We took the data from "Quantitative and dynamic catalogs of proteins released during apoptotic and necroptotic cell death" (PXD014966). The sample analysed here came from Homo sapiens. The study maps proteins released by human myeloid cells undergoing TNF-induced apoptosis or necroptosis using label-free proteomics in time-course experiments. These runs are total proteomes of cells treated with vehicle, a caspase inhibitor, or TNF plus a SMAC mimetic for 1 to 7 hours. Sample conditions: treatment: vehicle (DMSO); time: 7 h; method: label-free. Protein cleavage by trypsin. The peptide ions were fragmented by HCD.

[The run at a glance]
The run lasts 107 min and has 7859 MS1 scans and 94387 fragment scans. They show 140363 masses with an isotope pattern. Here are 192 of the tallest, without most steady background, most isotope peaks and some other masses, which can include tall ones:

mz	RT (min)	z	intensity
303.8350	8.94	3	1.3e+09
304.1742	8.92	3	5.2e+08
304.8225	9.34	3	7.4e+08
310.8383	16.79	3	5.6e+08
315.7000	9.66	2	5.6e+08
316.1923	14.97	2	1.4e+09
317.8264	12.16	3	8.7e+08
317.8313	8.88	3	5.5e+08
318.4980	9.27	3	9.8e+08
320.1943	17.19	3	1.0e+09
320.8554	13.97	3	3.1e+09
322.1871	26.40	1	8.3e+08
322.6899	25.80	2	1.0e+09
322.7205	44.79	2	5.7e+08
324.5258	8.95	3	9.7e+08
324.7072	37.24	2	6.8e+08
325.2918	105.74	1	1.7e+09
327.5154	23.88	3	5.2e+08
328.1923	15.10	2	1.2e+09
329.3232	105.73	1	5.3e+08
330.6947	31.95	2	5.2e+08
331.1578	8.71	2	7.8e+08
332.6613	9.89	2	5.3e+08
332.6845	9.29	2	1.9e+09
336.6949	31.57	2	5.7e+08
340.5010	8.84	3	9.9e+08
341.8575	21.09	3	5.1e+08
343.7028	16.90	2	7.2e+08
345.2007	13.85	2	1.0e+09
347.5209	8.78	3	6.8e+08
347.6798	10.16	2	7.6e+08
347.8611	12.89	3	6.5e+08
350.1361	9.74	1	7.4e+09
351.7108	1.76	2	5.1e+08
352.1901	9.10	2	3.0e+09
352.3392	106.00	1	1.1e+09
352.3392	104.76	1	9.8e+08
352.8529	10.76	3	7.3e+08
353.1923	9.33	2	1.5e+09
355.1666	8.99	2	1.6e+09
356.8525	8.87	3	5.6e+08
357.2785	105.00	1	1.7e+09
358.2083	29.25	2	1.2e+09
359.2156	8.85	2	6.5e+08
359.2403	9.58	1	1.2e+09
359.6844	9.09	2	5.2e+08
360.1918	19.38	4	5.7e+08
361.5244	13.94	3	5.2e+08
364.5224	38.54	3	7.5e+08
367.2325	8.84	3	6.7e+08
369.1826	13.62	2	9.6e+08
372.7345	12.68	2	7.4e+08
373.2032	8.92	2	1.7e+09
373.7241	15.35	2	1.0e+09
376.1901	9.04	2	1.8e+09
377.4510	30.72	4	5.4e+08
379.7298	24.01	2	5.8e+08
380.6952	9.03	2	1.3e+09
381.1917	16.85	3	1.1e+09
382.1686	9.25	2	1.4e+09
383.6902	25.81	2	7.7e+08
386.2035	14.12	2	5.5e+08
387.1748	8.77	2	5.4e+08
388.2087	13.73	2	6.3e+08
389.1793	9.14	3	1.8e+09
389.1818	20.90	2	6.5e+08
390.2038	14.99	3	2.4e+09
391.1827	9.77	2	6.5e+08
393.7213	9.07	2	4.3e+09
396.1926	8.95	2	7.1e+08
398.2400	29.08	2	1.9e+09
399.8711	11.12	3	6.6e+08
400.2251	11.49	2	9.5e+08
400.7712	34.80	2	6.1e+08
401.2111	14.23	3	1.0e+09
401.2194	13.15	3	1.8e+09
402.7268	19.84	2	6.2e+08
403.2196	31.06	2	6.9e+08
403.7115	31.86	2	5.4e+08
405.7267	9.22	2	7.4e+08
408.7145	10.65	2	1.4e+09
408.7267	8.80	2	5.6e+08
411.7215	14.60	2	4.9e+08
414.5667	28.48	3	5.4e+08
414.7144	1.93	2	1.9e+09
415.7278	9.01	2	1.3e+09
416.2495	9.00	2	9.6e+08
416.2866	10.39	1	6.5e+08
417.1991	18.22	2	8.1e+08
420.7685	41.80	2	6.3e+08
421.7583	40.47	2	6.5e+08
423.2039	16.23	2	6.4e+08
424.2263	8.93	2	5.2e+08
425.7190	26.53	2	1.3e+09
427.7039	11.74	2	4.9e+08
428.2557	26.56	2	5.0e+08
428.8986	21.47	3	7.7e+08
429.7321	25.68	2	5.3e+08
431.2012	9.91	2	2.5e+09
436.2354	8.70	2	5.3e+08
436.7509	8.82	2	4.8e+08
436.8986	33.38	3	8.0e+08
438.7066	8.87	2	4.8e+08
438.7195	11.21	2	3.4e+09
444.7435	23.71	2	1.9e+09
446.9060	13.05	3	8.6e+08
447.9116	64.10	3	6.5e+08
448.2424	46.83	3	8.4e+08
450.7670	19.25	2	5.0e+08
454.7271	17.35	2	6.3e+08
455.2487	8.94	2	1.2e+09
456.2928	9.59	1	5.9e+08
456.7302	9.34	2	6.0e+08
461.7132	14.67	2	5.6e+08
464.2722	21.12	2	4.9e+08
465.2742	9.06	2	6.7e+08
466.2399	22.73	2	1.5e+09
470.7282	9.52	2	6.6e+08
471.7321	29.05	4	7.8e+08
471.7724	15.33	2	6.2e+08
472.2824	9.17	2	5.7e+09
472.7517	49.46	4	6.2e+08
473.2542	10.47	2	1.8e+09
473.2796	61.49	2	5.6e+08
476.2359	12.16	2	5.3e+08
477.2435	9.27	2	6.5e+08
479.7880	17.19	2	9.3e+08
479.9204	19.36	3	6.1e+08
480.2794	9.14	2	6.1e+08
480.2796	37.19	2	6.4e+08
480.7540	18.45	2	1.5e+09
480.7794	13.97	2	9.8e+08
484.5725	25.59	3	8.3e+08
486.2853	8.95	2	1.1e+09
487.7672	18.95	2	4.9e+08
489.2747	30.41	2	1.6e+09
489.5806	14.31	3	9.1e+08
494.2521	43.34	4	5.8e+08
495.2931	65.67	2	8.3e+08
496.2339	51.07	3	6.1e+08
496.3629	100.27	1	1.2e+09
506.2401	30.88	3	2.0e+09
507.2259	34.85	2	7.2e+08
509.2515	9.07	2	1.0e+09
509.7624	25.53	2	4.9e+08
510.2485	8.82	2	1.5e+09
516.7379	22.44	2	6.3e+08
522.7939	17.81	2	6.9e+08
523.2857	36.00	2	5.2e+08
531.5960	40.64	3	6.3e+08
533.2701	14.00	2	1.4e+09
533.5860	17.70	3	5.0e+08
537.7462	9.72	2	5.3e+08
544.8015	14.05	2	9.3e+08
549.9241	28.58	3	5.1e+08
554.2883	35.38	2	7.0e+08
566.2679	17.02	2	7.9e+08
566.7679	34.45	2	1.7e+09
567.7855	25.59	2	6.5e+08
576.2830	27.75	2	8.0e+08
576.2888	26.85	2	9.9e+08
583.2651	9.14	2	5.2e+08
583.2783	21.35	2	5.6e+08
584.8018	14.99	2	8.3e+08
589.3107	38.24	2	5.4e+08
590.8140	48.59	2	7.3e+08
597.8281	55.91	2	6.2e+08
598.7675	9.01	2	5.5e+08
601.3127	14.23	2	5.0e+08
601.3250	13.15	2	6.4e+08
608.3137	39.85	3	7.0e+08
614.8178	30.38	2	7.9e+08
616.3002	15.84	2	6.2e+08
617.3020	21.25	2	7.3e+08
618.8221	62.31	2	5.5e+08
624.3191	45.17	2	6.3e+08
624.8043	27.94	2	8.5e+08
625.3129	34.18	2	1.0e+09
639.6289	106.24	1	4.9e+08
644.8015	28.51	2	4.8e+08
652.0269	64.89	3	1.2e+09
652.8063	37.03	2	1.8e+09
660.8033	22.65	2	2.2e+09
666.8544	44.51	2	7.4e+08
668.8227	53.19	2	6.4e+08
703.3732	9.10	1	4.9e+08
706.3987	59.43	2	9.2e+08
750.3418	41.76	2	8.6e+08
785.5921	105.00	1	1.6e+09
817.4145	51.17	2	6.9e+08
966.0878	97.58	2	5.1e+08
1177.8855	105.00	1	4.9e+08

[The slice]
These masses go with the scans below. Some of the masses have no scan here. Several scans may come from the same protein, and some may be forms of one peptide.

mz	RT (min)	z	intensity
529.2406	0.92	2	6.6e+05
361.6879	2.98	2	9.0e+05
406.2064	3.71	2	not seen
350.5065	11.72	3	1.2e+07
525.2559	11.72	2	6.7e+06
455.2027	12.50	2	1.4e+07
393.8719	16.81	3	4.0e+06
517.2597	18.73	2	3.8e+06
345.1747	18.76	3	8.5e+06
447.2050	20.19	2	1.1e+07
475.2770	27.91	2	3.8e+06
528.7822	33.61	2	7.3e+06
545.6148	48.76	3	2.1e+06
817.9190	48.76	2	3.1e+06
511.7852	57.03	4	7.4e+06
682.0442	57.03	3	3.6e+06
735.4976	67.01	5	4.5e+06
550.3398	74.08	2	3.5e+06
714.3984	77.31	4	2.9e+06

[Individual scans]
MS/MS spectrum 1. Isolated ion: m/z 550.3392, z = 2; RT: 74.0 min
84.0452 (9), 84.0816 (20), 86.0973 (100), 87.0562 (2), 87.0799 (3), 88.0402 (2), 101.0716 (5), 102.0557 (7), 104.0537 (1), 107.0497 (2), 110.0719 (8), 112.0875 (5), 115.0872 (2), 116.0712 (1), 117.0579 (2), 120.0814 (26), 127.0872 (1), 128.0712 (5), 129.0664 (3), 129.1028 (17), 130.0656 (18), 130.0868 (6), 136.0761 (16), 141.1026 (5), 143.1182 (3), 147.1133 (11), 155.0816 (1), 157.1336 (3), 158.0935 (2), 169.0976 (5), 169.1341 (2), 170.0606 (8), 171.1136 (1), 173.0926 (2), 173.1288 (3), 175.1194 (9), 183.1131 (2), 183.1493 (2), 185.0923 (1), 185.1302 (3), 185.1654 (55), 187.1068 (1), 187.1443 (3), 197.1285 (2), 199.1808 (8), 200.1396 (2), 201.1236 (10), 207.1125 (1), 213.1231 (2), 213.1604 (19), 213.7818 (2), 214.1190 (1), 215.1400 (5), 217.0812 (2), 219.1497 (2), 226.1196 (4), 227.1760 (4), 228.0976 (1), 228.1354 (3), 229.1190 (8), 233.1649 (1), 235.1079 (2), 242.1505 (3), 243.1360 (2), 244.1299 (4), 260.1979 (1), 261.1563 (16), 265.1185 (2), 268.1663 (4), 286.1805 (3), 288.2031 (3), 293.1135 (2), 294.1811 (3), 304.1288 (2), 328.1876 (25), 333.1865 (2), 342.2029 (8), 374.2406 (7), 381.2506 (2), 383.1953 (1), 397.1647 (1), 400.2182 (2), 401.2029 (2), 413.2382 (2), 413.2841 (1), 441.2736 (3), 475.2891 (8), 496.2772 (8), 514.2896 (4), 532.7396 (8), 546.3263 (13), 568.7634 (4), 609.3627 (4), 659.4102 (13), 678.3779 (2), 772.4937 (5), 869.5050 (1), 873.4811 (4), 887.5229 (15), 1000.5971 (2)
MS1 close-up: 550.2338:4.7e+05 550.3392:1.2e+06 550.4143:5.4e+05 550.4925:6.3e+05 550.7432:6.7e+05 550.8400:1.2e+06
Leading candidate: VLDIIATINK - 99%
Source protein: Beta-hexosaminidase subunit beta (HEXB, P07686)
Peak labels:
ion	m/z
y1	147.1133
y2	261.1563
y3	374.2406
y4	475.2891
y5	546.3263
y6	659.4102
y7	772.4937
y8	887.5229
y9	1000.5971
b2	213.1604
b3	328.1876
b4	441.2736
y1-H2O	129.1028
y1-NH3	130.0868
y2-NH3	244.1299
y8-H2O	869.5050
a2	185.1654
internal-AT-H2O	155.0816
internal-IA-CO	157.1336
internal-AT	173.0926
internal-IA	185.1302
internal-TI-CO	187.1443
internal-TI-H2O	197.1285
internal-II-CO	199.1808
internal-IN-CO	200.1396
internal-LD-CO	201.1236
internal-TI	215.1400
internal-II	227.1760
internal-IN	228.1354
internal-LD	229.1190
internal-LDI	342.2029
internal-ATIN	400.2182
internal-DIIA	413.2382
imm(K-NH3)	84.0816
imm(L/I)	86.0973
imm(N)	87.0562
imm(D)	88.0402

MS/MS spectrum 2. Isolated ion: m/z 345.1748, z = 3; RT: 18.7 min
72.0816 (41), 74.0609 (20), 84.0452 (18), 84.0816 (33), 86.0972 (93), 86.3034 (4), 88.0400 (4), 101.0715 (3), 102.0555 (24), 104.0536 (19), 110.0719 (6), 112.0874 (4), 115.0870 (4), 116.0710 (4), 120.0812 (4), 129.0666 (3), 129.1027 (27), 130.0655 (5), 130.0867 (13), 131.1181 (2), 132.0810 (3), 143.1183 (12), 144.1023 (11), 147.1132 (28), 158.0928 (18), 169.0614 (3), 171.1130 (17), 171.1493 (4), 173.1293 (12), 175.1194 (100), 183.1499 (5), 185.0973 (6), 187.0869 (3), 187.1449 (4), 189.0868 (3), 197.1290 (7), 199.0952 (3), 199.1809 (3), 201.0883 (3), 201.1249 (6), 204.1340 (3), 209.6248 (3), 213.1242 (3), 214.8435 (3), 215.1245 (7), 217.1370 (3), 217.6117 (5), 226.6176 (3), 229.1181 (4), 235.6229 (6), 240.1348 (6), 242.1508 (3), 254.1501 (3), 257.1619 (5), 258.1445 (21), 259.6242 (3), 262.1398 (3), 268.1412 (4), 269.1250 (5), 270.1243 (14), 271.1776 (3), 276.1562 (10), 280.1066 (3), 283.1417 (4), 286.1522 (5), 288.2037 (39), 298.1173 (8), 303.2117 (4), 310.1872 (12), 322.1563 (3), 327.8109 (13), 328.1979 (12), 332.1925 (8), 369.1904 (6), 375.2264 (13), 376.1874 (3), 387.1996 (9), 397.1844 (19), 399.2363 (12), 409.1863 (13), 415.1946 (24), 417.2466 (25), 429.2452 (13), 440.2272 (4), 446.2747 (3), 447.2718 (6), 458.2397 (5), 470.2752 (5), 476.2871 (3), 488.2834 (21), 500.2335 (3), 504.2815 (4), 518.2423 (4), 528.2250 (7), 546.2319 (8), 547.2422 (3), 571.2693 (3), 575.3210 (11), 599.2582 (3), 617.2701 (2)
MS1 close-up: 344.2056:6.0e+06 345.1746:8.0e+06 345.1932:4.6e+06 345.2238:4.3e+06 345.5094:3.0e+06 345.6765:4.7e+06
Leading candidate: EREMAEIR - 99%
Source protein: Lamin-B1 (LMNB1, P20700)
Peak labels:
ion	m/z
y1	175.1194
y2	288.2037
y3	417.2466
y4	488.2834
b2	286.1522
b3	415.1946
b4	546.2319
b5	617.2701
y1-NH3	158.0928
y2-NH3	271.1776
y3-H2O	399.2363
y4-H2O	470.2752
b2-H2O	268.1412
b2-NH3	269.1250
b3-H2O	397.1844
b3-H2O²⁺	199.0952
b4-H2O	528.2250
b5-H2O	599.2582
a1	102.0555
a3	387.1996
a4	518.2423
internal-AE	201.0883
imm(E-H2O)	84.0452
imm(L/I)	86.0972
imm(M)	104.0536
imm(R-NH3)	112.0874

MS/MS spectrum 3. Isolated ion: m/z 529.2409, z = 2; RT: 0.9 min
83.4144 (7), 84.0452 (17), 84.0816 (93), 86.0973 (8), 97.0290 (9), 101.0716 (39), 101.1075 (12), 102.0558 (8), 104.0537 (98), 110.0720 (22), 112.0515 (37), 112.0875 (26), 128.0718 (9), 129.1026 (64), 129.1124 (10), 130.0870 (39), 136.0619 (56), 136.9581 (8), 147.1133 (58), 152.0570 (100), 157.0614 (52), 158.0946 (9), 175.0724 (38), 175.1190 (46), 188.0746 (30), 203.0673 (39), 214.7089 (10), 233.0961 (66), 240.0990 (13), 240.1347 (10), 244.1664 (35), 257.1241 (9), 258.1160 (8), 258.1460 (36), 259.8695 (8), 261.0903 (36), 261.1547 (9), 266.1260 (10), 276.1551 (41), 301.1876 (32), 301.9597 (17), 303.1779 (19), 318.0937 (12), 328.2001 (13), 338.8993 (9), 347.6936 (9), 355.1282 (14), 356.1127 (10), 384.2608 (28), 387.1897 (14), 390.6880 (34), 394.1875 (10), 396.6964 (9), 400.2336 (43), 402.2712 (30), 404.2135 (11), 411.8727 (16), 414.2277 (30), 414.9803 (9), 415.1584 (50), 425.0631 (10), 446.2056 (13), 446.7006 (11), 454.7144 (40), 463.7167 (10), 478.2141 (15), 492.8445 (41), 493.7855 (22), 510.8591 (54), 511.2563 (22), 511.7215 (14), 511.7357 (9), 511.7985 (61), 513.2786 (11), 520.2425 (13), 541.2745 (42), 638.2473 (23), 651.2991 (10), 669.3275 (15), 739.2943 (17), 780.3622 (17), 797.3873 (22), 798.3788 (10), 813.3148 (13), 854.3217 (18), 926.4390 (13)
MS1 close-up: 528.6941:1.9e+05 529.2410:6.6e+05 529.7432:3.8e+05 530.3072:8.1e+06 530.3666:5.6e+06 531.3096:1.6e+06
Leading candidate: MEQQHQEK - 99%
Source protein: Chromosome-associated kinesin KIF4A (KIF4A, O95239) (or a close relative)
Peak labels:
ion	m/z
y1	147.1133
y2	276.1551
y3	404.2135
y4	541.2745
y5	669.3275
y6	797.3873
y7	926.4390
y7²⁺	463.7167
b2	261.0903
y1-H2O	129.1026
y1-NH3	130.0870
y2-H2O	258.1460
y3-NH3	387.1897
y6-NH3	780.3622
y6-NH3²⁺	390.6880
y7-H2O²⁺	454.7144
a2	233.0961
precursor-H2O²⁺	520.2425
imm(E-H2O)	84.0452
imm(K-NH3)	84.0816
imm(Q)	101.0716
imm(K)	101.1075
imm(E)	102.0558
imm(M)	104.0537
imm(H)	110.0720

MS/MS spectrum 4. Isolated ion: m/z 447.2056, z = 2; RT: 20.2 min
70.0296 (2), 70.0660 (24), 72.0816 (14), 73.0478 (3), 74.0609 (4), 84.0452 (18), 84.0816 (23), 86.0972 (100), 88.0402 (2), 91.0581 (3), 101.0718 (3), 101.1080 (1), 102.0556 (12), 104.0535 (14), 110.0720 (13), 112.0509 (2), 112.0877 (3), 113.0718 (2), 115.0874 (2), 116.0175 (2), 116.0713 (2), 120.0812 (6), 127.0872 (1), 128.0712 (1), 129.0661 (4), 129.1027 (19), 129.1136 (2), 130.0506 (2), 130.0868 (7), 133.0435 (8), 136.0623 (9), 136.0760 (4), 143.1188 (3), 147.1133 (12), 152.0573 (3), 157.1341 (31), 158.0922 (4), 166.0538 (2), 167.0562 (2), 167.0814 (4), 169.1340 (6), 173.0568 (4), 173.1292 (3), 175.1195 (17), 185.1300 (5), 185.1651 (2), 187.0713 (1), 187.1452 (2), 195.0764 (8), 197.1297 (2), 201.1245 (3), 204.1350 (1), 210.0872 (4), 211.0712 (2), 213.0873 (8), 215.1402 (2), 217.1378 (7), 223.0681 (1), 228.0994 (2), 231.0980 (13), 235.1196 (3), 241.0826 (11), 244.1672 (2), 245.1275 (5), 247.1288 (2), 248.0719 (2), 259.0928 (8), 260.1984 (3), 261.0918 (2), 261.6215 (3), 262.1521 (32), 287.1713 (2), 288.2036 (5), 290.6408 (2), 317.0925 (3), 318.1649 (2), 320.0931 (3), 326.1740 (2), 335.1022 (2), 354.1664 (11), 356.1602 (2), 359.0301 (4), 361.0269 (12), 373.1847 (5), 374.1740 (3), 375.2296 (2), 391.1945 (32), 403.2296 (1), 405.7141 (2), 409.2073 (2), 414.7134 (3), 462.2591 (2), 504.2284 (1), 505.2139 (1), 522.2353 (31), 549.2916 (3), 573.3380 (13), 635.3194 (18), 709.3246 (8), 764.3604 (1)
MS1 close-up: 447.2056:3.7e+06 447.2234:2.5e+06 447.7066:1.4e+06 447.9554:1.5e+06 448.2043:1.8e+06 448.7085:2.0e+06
Leading candidate: EELMESR - 99%
Source protein: Lamin-B1 (LMNB1, P20700)
Peak labels:
ion	m/z
y1	175.1195
y2	262.1521
y3	391.1945
y4	522.2353
y4²⁺	261.6215
y5	635.3194
y5²⁺	318.1649
y6	764.3604
b2	259.0928
y1-NH3	158.0922
y2-NH3	245.1275
y3-H2O	373.1847
y4-H2O	504.2284
y4-NH3	505.2139
b2-H2O	241.0826
b3-H2O	354.1664
a1	102.0556
a2	231.0980
internal-ME	261.0918
internal-ELM	374.1740
imm(E-H2O)	84.0452
imm(L/I)	86.0972
imm(M)	104.0535
imm(R-NH3)	112.0877
imm(R)	129.1136

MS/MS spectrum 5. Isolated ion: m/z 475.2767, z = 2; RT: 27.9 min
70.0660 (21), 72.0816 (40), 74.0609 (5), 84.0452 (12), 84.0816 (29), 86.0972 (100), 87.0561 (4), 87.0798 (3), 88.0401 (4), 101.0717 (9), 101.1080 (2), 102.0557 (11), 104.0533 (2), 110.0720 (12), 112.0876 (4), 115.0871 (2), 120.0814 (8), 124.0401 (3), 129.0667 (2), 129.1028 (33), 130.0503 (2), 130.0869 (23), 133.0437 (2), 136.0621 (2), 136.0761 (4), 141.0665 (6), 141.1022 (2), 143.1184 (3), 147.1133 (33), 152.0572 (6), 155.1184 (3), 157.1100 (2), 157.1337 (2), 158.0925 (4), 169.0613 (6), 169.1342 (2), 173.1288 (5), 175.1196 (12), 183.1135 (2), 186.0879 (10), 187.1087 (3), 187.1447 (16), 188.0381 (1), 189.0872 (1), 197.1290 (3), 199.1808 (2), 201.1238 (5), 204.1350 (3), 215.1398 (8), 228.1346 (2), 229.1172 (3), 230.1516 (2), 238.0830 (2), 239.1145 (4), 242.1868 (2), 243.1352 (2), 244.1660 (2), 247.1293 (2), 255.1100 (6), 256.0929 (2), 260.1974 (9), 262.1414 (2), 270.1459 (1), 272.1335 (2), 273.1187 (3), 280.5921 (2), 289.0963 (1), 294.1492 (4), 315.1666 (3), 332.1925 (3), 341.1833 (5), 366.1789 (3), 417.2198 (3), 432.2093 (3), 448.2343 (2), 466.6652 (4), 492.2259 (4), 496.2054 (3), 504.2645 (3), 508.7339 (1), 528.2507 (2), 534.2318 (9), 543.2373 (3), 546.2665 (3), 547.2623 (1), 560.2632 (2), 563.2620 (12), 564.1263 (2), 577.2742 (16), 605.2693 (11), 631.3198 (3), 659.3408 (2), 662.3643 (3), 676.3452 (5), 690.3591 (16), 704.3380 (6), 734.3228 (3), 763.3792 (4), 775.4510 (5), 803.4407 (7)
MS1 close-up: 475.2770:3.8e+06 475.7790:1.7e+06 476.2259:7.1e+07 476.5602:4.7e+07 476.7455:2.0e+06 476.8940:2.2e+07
Leading candidate: RQYELLK - 70% or something else - 30%
Source protein: Chromosome-associated kinesin KIF4A (KIF4A, O95239) (or a close relative), if the peptide is right
Peak labels:
ion	m/z
y1	147.1133
y2	260.1974
b3	448.2343
b4	577.2742
b5	690.3591
b6	803.4407
y1-H2O	129.1028
y1-NH3	130.0869
y2-H2O	242.1868
a5	662.3643
a6	775.4510
imm(E-H2O)	84.0452
imm(K-NH3)	84.0816
imm(L/I)	86.0972
imm(Q)	101.0717
imm(K)	101.1080
imm(E)	102.0557
imm(R-NH3)	112.0876
imm(Y)	136.0761
Likely co-fragmented peptide: RFDDAVVQSDM(ox)K (3+), giving y2 294.1492, y4 496.2054, b4 534.2318, b5 605.2693, b6 704.3380

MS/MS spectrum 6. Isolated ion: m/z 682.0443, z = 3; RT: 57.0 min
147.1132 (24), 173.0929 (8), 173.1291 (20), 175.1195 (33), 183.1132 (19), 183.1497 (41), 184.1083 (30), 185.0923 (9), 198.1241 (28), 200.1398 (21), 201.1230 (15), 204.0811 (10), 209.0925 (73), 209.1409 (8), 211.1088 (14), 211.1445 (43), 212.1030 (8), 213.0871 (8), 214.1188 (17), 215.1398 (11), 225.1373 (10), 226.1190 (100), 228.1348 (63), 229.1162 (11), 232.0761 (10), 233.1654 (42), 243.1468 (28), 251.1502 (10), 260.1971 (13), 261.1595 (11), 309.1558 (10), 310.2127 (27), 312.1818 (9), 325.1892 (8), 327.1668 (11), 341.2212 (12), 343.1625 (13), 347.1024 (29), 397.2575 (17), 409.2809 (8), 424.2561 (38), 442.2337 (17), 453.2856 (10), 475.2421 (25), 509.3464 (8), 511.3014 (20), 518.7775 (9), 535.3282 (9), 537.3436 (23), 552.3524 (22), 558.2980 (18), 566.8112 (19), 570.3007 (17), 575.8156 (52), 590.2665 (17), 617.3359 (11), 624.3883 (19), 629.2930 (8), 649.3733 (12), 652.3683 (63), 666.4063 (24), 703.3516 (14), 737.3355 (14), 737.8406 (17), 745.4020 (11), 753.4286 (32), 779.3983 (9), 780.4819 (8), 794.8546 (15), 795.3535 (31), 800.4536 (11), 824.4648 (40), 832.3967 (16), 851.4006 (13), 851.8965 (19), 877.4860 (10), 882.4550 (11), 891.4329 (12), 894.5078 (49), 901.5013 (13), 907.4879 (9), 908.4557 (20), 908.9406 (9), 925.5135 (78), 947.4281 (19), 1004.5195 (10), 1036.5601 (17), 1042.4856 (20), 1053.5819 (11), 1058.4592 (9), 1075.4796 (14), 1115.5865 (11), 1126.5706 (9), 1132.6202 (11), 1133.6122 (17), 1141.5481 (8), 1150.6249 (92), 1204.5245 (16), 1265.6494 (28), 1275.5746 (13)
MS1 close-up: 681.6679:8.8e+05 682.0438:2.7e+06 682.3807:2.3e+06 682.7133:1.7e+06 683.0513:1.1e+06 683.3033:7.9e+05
Leading candidate: NKPIVNIDPQTAELNHLK - 99%
Source protein: Chromosome-associated kinesin KIF4A (KIF4A, O95239)
Peak labels:
ion	m/z
y1	147.1132
y2	260.1971
y3	397.2575
y4	511.3014
y5	624.3883
y6	753.4286
y7	824.4648
y8	925.5135
y9	1053.5819
y10	1150.6249
y10²⁺	575.8156
y11	1265.6494
y16²⁺	901.5013
b2	243.1468
b4	453.2856
b5	552.3524
b8	894.5078
y9-NH3²⁺	518.7775
y10-H2O	1132.6202
y10-NH3	1133.6122
y10-H2O²⁺	566.8112
b2-H2O	225.1373
b2-NH3	226.1190
b5-NH3	535.3282
b6-NH3	649.3733
b6-NH3²⁺	325.1892
b8-NH3	877.4860
internal-PQT-H2O	309.1558
internal-PIV	310.2127
internal-PQT	327.1668
internal-NID	343.1625
internal-PIVN	424.2561
internal-VNID	442.2337
internal-PIVNI	537.3436
internal-PIVNID	652.3683
Likely co-fragmented peptide: LNLLDTC(cam)AVC(cam)HQNIQSR (3+), giving y1 175.1195, b2 228.1348, b3 341.2212, y5 617.3359, y6 745.4020, y7 882.4550, y8 1042.4856

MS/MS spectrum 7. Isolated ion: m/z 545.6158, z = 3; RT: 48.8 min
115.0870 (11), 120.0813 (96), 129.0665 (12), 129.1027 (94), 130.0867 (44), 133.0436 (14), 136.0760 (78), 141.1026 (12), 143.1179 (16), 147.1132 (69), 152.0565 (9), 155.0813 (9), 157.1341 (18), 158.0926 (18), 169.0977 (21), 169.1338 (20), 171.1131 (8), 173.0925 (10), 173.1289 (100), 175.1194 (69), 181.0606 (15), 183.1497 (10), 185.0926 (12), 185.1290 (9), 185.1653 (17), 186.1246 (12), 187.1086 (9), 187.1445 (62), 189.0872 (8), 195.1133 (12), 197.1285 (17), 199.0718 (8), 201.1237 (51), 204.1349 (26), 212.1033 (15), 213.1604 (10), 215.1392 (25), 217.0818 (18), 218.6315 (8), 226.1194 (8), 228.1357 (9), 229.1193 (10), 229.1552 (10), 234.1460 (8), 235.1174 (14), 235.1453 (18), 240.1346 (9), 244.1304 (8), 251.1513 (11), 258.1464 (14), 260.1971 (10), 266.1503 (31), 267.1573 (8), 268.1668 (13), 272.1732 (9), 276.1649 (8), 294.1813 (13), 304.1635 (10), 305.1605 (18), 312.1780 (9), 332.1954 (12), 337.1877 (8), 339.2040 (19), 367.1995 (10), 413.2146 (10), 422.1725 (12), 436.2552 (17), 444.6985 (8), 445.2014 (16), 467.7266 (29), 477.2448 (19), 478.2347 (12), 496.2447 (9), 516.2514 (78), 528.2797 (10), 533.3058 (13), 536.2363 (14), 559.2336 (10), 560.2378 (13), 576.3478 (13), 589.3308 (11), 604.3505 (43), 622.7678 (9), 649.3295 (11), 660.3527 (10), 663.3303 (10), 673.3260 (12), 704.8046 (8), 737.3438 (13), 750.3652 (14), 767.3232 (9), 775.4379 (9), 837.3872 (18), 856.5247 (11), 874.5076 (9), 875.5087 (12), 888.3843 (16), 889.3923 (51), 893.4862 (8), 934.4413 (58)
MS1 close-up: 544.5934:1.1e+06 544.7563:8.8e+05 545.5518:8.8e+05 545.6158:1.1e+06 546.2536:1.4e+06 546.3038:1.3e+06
Leading candidate: PAVAPPAPPSSSQLC(cam)R - 99%
Source protein: Zinc finger CCCH domain-containing protein 14 (ZC3H14, Q6PJT7)
Peak labels:
ion	m/z
y1	175.1194
y5	663.3303
y6	750.3652
y7	837.3872
y8	934.4413
y8²⁺	467.7266
y9²⁺	516.2514
b2	169.0977
b3	268.1668
b4	339.2040
b5	436.2552
b6	533.3058
b7	604.3505
y1-NH3	158.0926
a2	141.1026
internal-APP	266.1503
internal-APPA	337.1877
imm(C(cam))	133.0436

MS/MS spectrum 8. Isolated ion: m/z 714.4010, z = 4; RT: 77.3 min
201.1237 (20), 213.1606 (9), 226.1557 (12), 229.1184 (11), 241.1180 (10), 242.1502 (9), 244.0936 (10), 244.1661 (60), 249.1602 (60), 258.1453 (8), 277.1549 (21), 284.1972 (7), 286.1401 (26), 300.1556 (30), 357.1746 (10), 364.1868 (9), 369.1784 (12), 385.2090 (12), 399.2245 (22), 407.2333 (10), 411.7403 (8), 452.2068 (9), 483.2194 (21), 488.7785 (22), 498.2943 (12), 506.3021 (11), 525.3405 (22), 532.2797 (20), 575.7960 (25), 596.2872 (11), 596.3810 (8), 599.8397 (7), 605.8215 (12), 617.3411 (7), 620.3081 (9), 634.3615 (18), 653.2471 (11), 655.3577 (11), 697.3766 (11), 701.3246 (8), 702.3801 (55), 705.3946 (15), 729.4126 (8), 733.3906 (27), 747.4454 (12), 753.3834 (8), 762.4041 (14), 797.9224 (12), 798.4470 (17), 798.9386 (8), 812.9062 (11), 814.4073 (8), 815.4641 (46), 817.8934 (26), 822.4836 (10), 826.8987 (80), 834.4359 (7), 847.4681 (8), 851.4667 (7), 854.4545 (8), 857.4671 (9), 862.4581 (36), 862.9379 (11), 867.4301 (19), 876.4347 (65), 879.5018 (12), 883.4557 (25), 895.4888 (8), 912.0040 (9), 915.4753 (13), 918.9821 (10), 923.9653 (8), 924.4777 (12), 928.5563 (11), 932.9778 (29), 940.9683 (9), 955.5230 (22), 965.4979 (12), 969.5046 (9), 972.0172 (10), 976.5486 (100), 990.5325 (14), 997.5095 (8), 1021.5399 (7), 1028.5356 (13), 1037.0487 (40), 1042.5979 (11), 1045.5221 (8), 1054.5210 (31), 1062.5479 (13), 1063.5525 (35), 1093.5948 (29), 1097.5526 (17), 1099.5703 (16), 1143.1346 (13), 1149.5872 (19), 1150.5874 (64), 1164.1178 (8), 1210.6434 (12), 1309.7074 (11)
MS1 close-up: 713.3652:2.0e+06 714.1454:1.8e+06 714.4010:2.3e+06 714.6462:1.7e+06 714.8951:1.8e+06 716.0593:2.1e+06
Leading candidate: not identified

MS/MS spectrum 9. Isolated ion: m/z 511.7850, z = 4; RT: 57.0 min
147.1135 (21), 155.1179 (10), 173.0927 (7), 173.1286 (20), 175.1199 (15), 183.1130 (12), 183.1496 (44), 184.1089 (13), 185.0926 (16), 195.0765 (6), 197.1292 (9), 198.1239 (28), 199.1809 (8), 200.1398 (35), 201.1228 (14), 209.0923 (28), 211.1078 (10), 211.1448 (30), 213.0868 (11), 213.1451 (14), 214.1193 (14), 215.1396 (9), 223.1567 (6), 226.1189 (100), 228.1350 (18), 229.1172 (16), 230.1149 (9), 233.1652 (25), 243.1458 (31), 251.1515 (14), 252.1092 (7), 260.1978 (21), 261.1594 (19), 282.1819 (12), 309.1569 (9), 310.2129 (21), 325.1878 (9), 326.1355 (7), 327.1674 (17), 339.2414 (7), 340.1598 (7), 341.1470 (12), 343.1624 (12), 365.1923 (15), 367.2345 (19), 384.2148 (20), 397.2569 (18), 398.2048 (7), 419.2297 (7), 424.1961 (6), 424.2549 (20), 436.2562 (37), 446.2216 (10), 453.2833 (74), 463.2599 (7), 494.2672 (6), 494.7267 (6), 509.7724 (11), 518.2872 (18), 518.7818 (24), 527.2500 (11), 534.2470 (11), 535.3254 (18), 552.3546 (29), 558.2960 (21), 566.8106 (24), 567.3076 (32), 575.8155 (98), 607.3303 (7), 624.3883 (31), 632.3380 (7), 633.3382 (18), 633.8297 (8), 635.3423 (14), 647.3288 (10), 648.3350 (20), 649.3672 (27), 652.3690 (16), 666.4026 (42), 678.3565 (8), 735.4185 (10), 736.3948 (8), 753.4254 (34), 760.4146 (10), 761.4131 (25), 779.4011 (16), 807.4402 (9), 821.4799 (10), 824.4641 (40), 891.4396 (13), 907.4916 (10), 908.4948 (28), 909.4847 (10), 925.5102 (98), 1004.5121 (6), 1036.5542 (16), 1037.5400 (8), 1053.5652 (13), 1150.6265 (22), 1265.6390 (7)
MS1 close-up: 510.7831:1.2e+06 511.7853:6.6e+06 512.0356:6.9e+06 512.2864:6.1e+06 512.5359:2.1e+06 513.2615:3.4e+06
The same neutral mass as scan 6, in a different charge state and at about the same time. Recurring here: scan 6's y5, y6, y7, y8, y9, y10, y10²⁺ and y11.
Leading candidate: NKPIVNIDPQTAELNHLK - 99%
Source protein: Chromosome-associated kinesin KIF4A (KIF4A, O95239)
Peak labels:
ion	m/z
y1	147.1135
y2	260.1978
y3	397.2569
y5	624.3883
y6	753.4254
y7	824.4641
y8	925.5102
y8²⁺	463.2599
y9	1053.5652
y10	1150.6265
y10²⁺	575.8155
y10³⁺	384.2148
y11	1265.6390
y11²⁺	633.3382
b2	243.1458
b4	453.2833
b5	552.3546
b6	666.4026
y4-NH3	494.2672
y6-H2O	735.4185
y6-NH3	736.3948
y7-NH3	807.4402
y8-H2O	907.4916
y8-NH3	908.4948
y9-NH3	1036.5542
y9-H2O²⁺	518.2872
y9-NH3²⁺	518.7818
y10-H2O²⁺	566.8106
y10-NH3²⁺	567.3076
b2-NH3	226.1189
b4-NH3	436.2562
b5-NH3	535.3254
b6-NH3	649.3672
b6-NH3²⁺	325.1878
internal-TA	173.0927
internal-PI-CO	183.1496
internal-DP-CO	185.0926
internal-NI-CO	200.1398
internal-ID-CO	201.1228
internal-PI	211.1448
internal-DP	213.0868
internal-VN	214.1193
internal-HL-CO	223.1567
internal-NI	228.1350
internal-ID	229.1172
internal-QT	230.1149
internal-HL	251.1515
internal-NH	252.1092
internal-PQT-H2O	309.1569
internal-PIV	310.2129
internal-PQT	327.1674
internal-KPI	339.2414
internal-DPQ	341.1470
internal-NID	343.1624
internal-LNH	365.1923
internal-PQTA	398.2048
internal-PIVN	424.2549
internal-PQTAE	527.2500
internal-PIVNID	652.3690

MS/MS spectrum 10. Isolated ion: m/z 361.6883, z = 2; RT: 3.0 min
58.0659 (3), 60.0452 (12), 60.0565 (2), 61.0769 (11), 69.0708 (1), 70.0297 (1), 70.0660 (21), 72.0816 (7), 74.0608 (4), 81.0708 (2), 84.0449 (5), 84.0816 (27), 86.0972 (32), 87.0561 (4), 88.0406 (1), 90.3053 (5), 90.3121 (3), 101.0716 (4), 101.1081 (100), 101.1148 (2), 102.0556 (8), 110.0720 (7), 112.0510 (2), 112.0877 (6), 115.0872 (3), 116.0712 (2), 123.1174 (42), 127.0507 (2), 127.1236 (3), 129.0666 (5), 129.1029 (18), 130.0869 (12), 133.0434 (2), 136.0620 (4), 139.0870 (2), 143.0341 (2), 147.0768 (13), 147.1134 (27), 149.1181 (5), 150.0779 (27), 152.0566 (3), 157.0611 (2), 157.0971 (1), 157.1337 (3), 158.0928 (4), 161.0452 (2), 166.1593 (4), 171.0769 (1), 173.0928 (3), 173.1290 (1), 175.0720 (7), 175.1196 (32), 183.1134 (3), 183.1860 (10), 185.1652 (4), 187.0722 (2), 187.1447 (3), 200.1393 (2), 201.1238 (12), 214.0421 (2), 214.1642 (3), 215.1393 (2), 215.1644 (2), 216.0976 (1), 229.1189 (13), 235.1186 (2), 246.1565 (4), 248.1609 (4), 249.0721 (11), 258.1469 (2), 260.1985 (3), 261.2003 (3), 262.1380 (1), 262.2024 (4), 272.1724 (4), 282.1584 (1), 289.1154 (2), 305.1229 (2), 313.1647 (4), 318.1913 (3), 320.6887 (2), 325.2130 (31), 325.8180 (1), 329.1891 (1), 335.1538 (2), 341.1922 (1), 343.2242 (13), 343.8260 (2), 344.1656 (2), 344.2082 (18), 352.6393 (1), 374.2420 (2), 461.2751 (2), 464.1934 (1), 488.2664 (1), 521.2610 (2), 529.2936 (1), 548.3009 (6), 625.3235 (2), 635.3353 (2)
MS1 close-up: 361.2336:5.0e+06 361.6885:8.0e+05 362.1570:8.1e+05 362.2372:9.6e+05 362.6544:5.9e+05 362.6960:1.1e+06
Leading candidate: SSSSNLK - 99%
Source protein: Cullin-associated NEDD8-dissociated protein 1 (CAND1, Q86VP6) (or a close relative)
Peak labels:
ion	m/z
y1	147.1134
y2	260.1985
y3	374.2420
y4	461.2751
y5	548.3009
y6	635.3353
b2	175.0720
y1-H2O	129.1029
y1-NH3	130.0869
b2-H2O	157.0611
a1	60.0452
a2	147.0768
imm(K-NH3)	84.0816
imm(L/I)	86.0972
imm(N)	87.0561
imm(K)	101.1081

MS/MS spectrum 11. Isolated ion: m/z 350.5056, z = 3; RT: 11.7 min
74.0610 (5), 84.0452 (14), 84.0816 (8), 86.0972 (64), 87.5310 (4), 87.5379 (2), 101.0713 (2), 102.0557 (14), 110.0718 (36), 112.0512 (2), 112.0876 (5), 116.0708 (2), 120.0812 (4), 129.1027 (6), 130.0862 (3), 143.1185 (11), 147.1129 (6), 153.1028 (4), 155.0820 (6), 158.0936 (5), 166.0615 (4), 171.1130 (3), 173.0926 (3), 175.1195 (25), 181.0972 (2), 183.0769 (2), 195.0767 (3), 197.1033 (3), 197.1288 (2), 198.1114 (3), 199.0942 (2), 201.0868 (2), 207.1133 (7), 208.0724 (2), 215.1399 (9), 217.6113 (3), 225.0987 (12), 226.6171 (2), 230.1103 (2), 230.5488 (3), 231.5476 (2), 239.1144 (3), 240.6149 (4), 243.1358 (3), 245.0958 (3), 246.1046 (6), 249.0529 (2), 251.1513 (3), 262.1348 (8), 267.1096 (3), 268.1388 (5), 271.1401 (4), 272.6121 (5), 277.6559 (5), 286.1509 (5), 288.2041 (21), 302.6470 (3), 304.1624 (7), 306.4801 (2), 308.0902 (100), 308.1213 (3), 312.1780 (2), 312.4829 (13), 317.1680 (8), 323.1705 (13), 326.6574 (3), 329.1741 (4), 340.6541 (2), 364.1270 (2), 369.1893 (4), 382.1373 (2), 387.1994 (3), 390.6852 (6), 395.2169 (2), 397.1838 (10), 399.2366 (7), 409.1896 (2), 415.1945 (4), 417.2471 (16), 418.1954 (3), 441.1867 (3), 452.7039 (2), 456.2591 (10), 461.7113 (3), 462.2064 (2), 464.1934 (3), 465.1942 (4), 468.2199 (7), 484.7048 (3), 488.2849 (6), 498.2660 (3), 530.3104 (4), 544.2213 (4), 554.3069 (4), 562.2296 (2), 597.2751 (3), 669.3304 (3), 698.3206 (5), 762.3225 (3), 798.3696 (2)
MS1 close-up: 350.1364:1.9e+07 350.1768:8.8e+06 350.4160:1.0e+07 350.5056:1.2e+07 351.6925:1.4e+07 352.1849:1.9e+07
Relative to scan 2, this peptide measures about 15.99 Da heavier. Recurring here: scan 2's b2, b3, y1, y2, y3 and y4. Shifted by that mass: that scan's b4 to 562.2296.
Leading candidate: EREM(ox)AEIR - 99%
Source protein: Lamin-B1 (LMNB1, P20700)
Peak labels:
ion	m/z
y1	175.1195
y2	288.2041
y3	417.2471
y4	488.2849
b2	286.1509
b3	415.1945
b4	562.2296
y1-NH3	158.0936
y3-H2O	399.2366
b2-H2O	268.1388
b3-H2O	397.1838
b3-H2O²⁺	199.0942
b4-H2O	544.2213
b4-H2O²⁺	272.6121
a1	102.0557
a3	387.1994
precursor-CH4SO³⁺	329.1741
imm(E-H2O)	84.0452
imm(L/I)	86.0972
imm(R-NH3)	112.0876

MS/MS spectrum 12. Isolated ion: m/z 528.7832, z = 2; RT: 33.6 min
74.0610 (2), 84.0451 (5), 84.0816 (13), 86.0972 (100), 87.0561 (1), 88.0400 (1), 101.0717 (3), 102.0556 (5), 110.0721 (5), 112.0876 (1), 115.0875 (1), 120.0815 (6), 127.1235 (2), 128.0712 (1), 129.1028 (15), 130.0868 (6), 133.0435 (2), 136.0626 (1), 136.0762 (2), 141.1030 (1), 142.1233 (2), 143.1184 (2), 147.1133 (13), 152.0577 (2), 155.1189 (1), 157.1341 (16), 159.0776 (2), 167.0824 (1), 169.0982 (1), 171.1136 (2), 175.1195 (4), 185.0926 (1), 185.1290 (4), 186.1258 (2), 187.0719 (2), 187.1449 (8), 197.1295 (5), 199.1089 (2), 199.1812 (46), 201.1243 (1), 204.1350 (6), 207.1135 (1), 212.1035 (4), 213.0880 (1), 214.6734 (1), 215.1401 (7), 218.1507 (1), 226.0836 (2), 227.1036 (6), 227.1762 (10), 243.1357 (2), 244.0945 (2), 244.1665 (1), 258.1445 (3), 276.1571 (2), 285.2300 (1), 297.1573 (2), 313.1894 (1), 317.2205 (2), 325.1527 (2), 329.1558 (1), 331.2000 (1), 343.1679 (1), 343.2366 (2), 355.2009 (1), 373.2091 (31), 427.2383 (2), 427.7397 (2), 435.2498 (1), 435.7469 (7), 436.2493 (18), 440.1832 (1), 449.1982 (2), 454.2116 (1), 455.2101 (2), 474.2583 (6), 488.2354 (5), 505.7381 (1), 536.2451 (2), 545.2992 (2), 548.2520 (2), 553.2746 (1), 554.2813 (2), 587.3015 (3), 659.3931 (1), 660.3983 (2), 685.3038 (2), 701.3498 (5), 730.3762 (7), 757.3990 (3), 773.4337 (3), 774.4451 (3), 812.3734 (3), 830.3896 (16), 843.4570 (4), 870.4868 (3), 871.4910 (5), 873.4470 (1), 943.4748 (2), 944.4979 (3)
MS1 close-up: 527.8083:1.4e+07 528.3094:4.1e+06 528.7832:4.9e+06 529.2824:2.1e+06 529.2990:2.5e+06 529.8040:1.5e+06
Leading candidate: LIENVDPEK - 99%
Source protein: Gamma-soluble NSF attachment protein (NAPG, Q99747)
Peak labels:
ion	m/z
y1	147.1133
y2	276.1571
y3	373.2091
y4	488.2354
y5	587.3015
y6	701.3498
y7	830.3896
y8	943.4748
b2	227.1762
y1-H2O	129.1028
y1-NH3	130.0868
y2-H2O	258.1445
y3-H2O	355.2009
y7-H2O	812.3734
a2	199.1812
internal-DP-CO	185.0926
internal-PE-CO	199.1089
internal-DP	213.0880
internal-IE-CO	215.1401
internal-EN-H2O	226.0836
internal-PE	227.1036
internal-IE	243.1357
internal-EN	244.0945
imm(E-H2O)	84.0451
imm(K-NH3)	84.0816
imm(L/I)	86.0972
imm(N)	87.0561
imm(D)	88.0400
imm(E)	102.0556

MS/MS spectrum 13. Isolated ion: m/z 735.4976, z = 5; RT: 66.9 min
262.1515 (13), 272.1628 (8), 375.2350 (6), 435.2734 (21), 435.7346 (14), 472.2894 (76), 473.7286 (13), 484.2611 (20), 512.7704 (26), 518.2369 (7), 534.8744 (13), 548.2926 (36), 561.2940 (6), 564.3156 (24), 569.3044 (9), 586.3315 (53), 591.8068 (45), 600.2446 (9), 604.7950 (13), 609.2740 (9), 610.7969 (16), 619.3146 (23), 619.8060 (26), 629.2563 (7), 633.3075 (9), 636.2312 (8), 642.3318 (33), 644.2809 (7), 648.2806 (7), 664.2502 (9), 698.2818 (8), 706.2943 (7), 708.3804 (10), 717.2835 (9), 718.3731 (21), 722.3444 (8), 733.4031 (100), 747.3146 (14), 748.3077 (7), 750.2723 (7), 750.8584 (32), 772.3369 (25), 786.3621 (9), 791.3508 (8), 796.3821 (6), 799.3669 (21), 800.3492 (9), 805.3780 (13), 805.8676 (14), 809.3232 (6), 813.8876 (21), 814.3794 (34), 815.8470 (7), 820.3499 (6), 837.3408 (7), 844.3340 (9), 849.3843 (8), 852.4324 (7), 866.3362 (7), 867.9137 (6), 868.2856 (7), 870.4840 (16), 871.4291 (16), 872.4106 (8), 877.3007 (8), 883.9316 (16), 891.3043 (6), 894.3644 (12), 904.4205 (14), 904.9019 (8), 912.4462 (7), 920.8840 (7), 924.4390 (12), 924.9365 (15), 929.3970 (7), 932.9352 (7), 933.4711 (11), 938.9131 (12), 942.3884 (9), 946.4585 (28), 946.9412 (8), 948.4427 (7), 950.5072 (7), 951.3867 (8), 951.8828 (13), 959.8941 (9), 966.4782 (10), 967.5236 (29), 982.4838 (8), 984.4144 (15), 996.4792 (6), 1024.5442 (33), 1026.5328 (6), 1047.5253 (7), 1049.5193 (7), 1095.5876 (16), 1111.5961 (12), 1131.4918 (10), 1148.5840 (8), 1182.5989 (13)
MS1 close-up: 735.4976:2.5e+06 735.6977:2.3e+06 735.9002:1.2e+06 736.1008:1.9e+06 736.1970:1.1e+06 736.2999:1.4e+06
Leading candidate: unassigned

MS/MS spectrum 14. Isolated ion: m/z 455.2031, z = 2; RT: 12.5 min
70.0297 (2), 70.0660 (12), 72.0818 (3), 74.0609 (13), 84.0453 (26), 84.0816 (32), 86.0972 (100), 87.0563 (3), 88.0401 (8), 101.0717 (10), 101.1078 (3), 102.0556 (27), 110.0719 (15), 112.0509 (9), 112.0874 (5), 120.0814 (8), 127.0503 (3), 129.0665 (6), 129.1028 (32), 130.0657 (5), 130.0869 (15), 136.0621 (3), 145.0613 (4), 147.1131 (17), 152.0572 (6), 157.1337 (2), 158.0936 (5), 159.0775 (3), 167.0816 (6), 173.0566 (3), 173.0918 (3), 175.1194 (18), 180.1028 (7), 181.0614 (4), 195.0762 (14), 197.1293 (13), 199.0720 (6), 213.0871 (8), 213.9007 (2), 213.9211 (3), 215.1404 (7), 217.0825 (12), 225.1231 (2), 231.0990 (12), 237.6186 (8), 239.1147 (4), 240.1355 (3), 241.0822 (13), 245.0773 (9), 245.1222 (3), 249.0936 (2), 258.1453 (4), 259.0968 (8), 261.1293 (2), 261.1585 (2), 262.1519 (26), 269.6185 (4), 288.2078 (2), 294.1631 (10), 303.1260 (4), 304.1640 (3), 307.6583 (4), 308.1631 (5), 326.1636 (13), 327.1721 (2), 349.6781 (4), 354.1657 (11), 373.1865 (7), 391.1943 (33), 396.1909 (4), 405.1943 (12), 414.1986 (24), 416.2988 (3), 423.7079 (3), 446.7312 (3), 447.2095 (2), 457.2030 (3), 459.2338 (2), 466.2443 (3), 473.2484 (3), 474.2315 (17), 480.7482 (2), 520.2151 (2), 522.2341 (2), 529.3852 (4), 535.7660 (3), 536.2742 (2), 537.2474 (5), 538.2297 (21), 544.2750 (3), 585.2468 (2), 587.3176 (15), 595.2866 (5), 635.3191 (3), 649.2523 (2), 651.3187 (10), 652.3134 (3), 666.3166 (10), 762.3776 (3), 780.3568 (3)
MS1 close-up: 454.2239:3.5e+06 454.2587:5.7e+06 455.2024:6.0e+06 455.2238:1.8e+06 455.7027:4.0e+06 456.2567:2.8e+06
Relative to scan 4, this peptide measures about 16.00 Da heavier. Shared peaks include that scan's y1, y2 and y3. Moved by the same mass, divided by the ion's charge: that scan's y4 to 538.2297, y4²⁺ to 269.6185, y5 to 651.3187, y5²⁺ to 326.1636, y6 to 780.3568.
Leading candidate: EELM(ox)ESR - 99%
Source protein: Lamin-B1 (LMNB1, P20700)
Peak labels:
ion	m/z
y1	175.1194
y2	262.1519
y3	391.1943
y4	538.2297
y4²⁺	269.6185
y5	651.3187
y5²⁺	326.1636
y6	780.3568
y1-NH3	158.0936
y2-NH3	245.1222
y3-H2O	373.1865
y4-CH4SO	474.2315
y4-H2O	520.2151
y4-CH4SO²⁺	237.6186
y5-CH4SO	587.3176
y5-CH4SO²⁺	294.1631
b2-H2O	241.0822
b3-H2O	354.1657
a1	102.0556
a2	231.0990
imm(E-H2O)	84.0453
imm(L/I)	86.0972
imm(R-NH3)	112.0874

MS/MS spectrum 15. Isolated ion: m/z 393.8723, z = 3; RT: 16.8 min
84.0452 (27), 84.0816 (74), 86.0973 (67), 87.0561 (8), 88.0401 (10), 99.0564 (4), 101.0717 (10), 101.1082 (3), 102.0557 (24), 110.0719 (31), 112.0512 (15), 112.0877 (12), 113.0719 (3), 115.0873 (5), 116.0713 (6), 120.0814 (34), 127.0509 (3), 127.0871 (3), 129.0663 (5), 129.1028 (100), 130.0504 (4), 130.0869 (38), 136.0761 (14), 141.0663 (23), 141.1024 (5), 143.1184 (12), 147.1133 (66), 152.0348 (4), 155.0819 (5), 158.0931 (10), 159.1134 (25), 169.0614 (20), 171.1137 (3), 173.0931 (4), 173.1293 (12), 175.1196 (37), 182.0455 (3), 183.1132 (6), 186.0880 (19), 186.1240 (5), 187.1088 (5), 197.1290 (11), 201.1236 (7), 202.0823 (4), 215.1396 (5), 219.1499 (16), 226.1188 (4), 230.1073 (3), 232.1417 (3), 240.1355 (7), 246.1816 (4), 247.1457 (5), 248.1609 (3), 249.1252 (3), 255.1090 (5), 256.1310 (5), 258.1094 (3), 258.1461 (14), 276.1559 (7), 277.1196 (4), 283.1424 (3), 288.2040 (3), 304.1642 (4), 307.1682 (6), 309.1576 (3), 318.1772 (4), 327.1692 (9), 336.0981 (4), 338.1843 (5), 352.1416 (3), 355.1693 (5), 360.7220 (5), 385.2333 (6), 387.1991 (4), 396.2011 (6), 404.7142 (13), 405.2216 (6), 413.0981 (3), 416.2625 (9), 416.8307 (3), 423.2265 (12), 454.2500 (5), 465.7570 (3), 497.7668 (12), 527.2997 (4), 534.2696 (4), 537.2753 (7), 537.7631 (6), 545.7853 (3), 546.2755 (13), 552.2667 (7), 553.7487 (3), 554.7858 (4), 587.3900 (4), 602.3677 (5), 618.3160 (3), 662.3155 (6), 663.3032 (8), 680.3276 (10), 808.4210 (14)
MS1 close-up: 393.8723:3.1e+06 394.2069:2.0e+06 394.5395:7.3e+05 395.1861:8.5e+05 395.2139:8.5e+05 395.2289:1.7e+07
Leading candidate: ANSVKQEFEK - 99%
Source protein: Cullin-associated NEDD8-dissociated protein 1 (CAND1, Q86VP6)
Peak labels:
ion	m/z
y1	147.1133
y2	276.1559
y3	423.2265
y4	552.2667
y5	680.3276
y6	808.4210
y6²⁺	404.7142
y7²⁺	454.2500
y8²⁺	497.7668
y9²⁺	554.7858
b2	186.0880
y1-H2O	129.1028
y1-NH3	130.0869
y2-H2O	258.1461
y5-H2O	662.3155
y5-NH3	663.3032
y6-NH3²⁺	396.2011
y9-H2O²⁺	545.7853
y9-NH3²⁺	546.2755
b2-NH3	169.0614
b3-H2O	255.1090
a2	158.0931
imm(E-H2O)	84.0452
imm(K-NH3)	84.0816
imm(N)	87.0561
imm(Q)	101.0717
imm(K)	101.1082
imm(E)	102.0557
imm(F)	120.0814

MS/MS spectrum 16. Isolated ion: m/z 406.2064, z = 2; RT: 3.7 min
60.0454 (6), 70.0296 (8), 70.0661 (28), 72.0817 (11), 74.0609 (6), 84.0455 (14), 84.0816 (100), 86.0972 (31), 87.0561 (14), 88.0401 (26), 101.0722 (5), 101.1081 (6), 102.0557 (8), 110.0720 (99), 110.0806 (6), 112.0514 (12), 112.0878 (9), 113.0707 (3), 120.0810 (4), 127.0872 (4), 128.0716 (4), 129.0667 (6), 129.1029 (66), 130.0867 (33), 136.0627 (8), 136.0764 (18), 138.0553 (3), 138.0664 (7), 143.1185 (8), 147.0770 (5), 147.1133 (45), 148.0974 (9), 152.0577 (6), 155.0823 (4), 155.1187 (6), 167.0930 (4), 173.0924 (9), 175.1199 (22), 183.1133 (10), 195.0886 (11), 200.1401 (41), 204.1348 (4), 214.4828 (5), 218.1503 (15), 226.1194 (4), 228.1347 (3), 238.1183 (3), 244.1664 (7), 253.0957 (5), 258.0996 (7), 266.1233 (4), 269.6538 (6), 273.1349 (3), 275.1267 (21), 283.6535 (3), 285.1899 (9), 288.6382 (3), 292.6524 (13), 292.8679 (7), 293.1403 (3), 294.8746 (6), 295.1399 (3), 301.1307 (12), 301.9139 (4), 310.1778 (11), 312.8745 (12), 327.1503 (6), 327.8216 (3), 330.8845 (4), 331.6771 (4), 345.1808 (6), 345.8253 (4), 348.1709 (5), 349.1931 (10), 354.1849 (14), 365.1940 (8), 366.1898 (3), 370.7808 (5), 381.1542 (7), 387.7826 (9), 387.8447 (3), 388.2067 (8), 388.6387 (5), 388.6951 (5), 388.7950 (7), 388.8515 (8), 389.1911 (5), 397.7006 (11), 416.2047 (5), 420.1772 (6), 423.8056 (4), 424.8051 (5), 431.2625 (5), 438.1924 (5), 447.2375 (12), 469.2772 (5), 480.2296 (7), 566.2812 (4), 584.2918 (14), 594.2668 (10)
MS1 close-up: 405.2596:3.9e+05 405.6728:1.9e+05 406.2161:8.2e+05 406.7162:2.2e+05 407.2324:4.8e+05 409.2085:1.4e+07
Leading candidate: HGADVNAK - 99%
Source protein: GA-binding protein subunit beta-1 (GABPB1, Q06547)
Peak labels:
ion	m/z
y1	147.1133
y2	218.1503
y4	431.2625
b2	195.0886
b3	266.1233
b4	381.1542
b5	480.2296
b6	594.2668
y1-H2O	129.1029
y1-NH3	130.0867
y2-H2O	200.1401
a2	167.0930
precursor-NH3²⁺	397.7006
imm(V)	72.0817
imm(K-NH3)	84.0816
imm(N)	87.0561
imm(D)	88.0401
imm(K)	101.1081
imm(H)	110.0720

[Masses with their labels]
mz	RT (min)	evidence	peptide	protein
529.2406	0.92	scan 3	MEQQHQEK	KIF4A (or a close relative)
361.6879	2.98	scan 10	SSSSNLK	CAND1 (or a close relative)
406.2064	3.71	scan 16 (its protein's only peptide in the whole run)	HGADVNAK	GABPB1 (rests on one peptide)
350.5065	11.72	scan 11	EREM(ox)AEIR	LMNB1
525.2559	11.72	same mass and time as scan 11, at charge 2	EREM(ox)AEIR	LMNB1
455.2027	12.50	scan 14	EELM(ox)ESR	LMNB1
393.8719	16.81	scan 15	ANSVKQEFEK	CAND1
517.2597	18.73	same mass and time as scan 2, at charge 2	EREMAEIR	LMNB1
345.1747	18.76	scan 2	EREMAEIR	LMNB1
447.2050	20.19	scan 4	EELMESR	LMNB1
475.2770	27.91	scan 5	RQYELLK (uncertain)	KIF4A (or a close relative), if the peptide is right
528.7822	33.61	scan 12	LIENVDPEK	NAPG
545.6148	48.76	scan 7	PAVAPPAPPSSSQLC(cam)R	ZC3H14
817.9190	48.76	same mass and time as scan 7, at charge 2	PAVAPPAPPSSSQLC(cam)R	ZC3H14
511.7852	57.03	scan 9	NKPIVNIDPQTAELNHLK	KIF4A
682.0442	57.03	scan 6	NKPIVNIDPQTAELNHLK	KIF4A
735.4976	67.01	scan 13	unknown	-
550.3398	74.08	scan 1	VLDIIATINK	HEXB
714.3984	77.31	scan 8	unknown	-

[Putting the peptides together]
- Scans 2, 4, 11 and 14: 2 peptides of Lamin-B1 (LMNB1, P20700). These scans cover residues 291-297 and 343-350 of its 586 residues.
- Scans 3, 6 and 9: 2 peptides of Chromosome-associated kinesin KIF4A (KIF4A, O95239). These scans cover residues 338-355 and 923-930 of its 1232 residues. 1 of the peptides could also come from a close relative. Scan 5 may belong here too.
- Scans 10 and 15: 2 peptides of Cullin-associated NEDD8-dissociated protein 1 (CAND1, Q86VP6). These scans cover residues 488-494 and 1159-1168 of its 1230 residues. 1 of the peptides could also come from a close relative.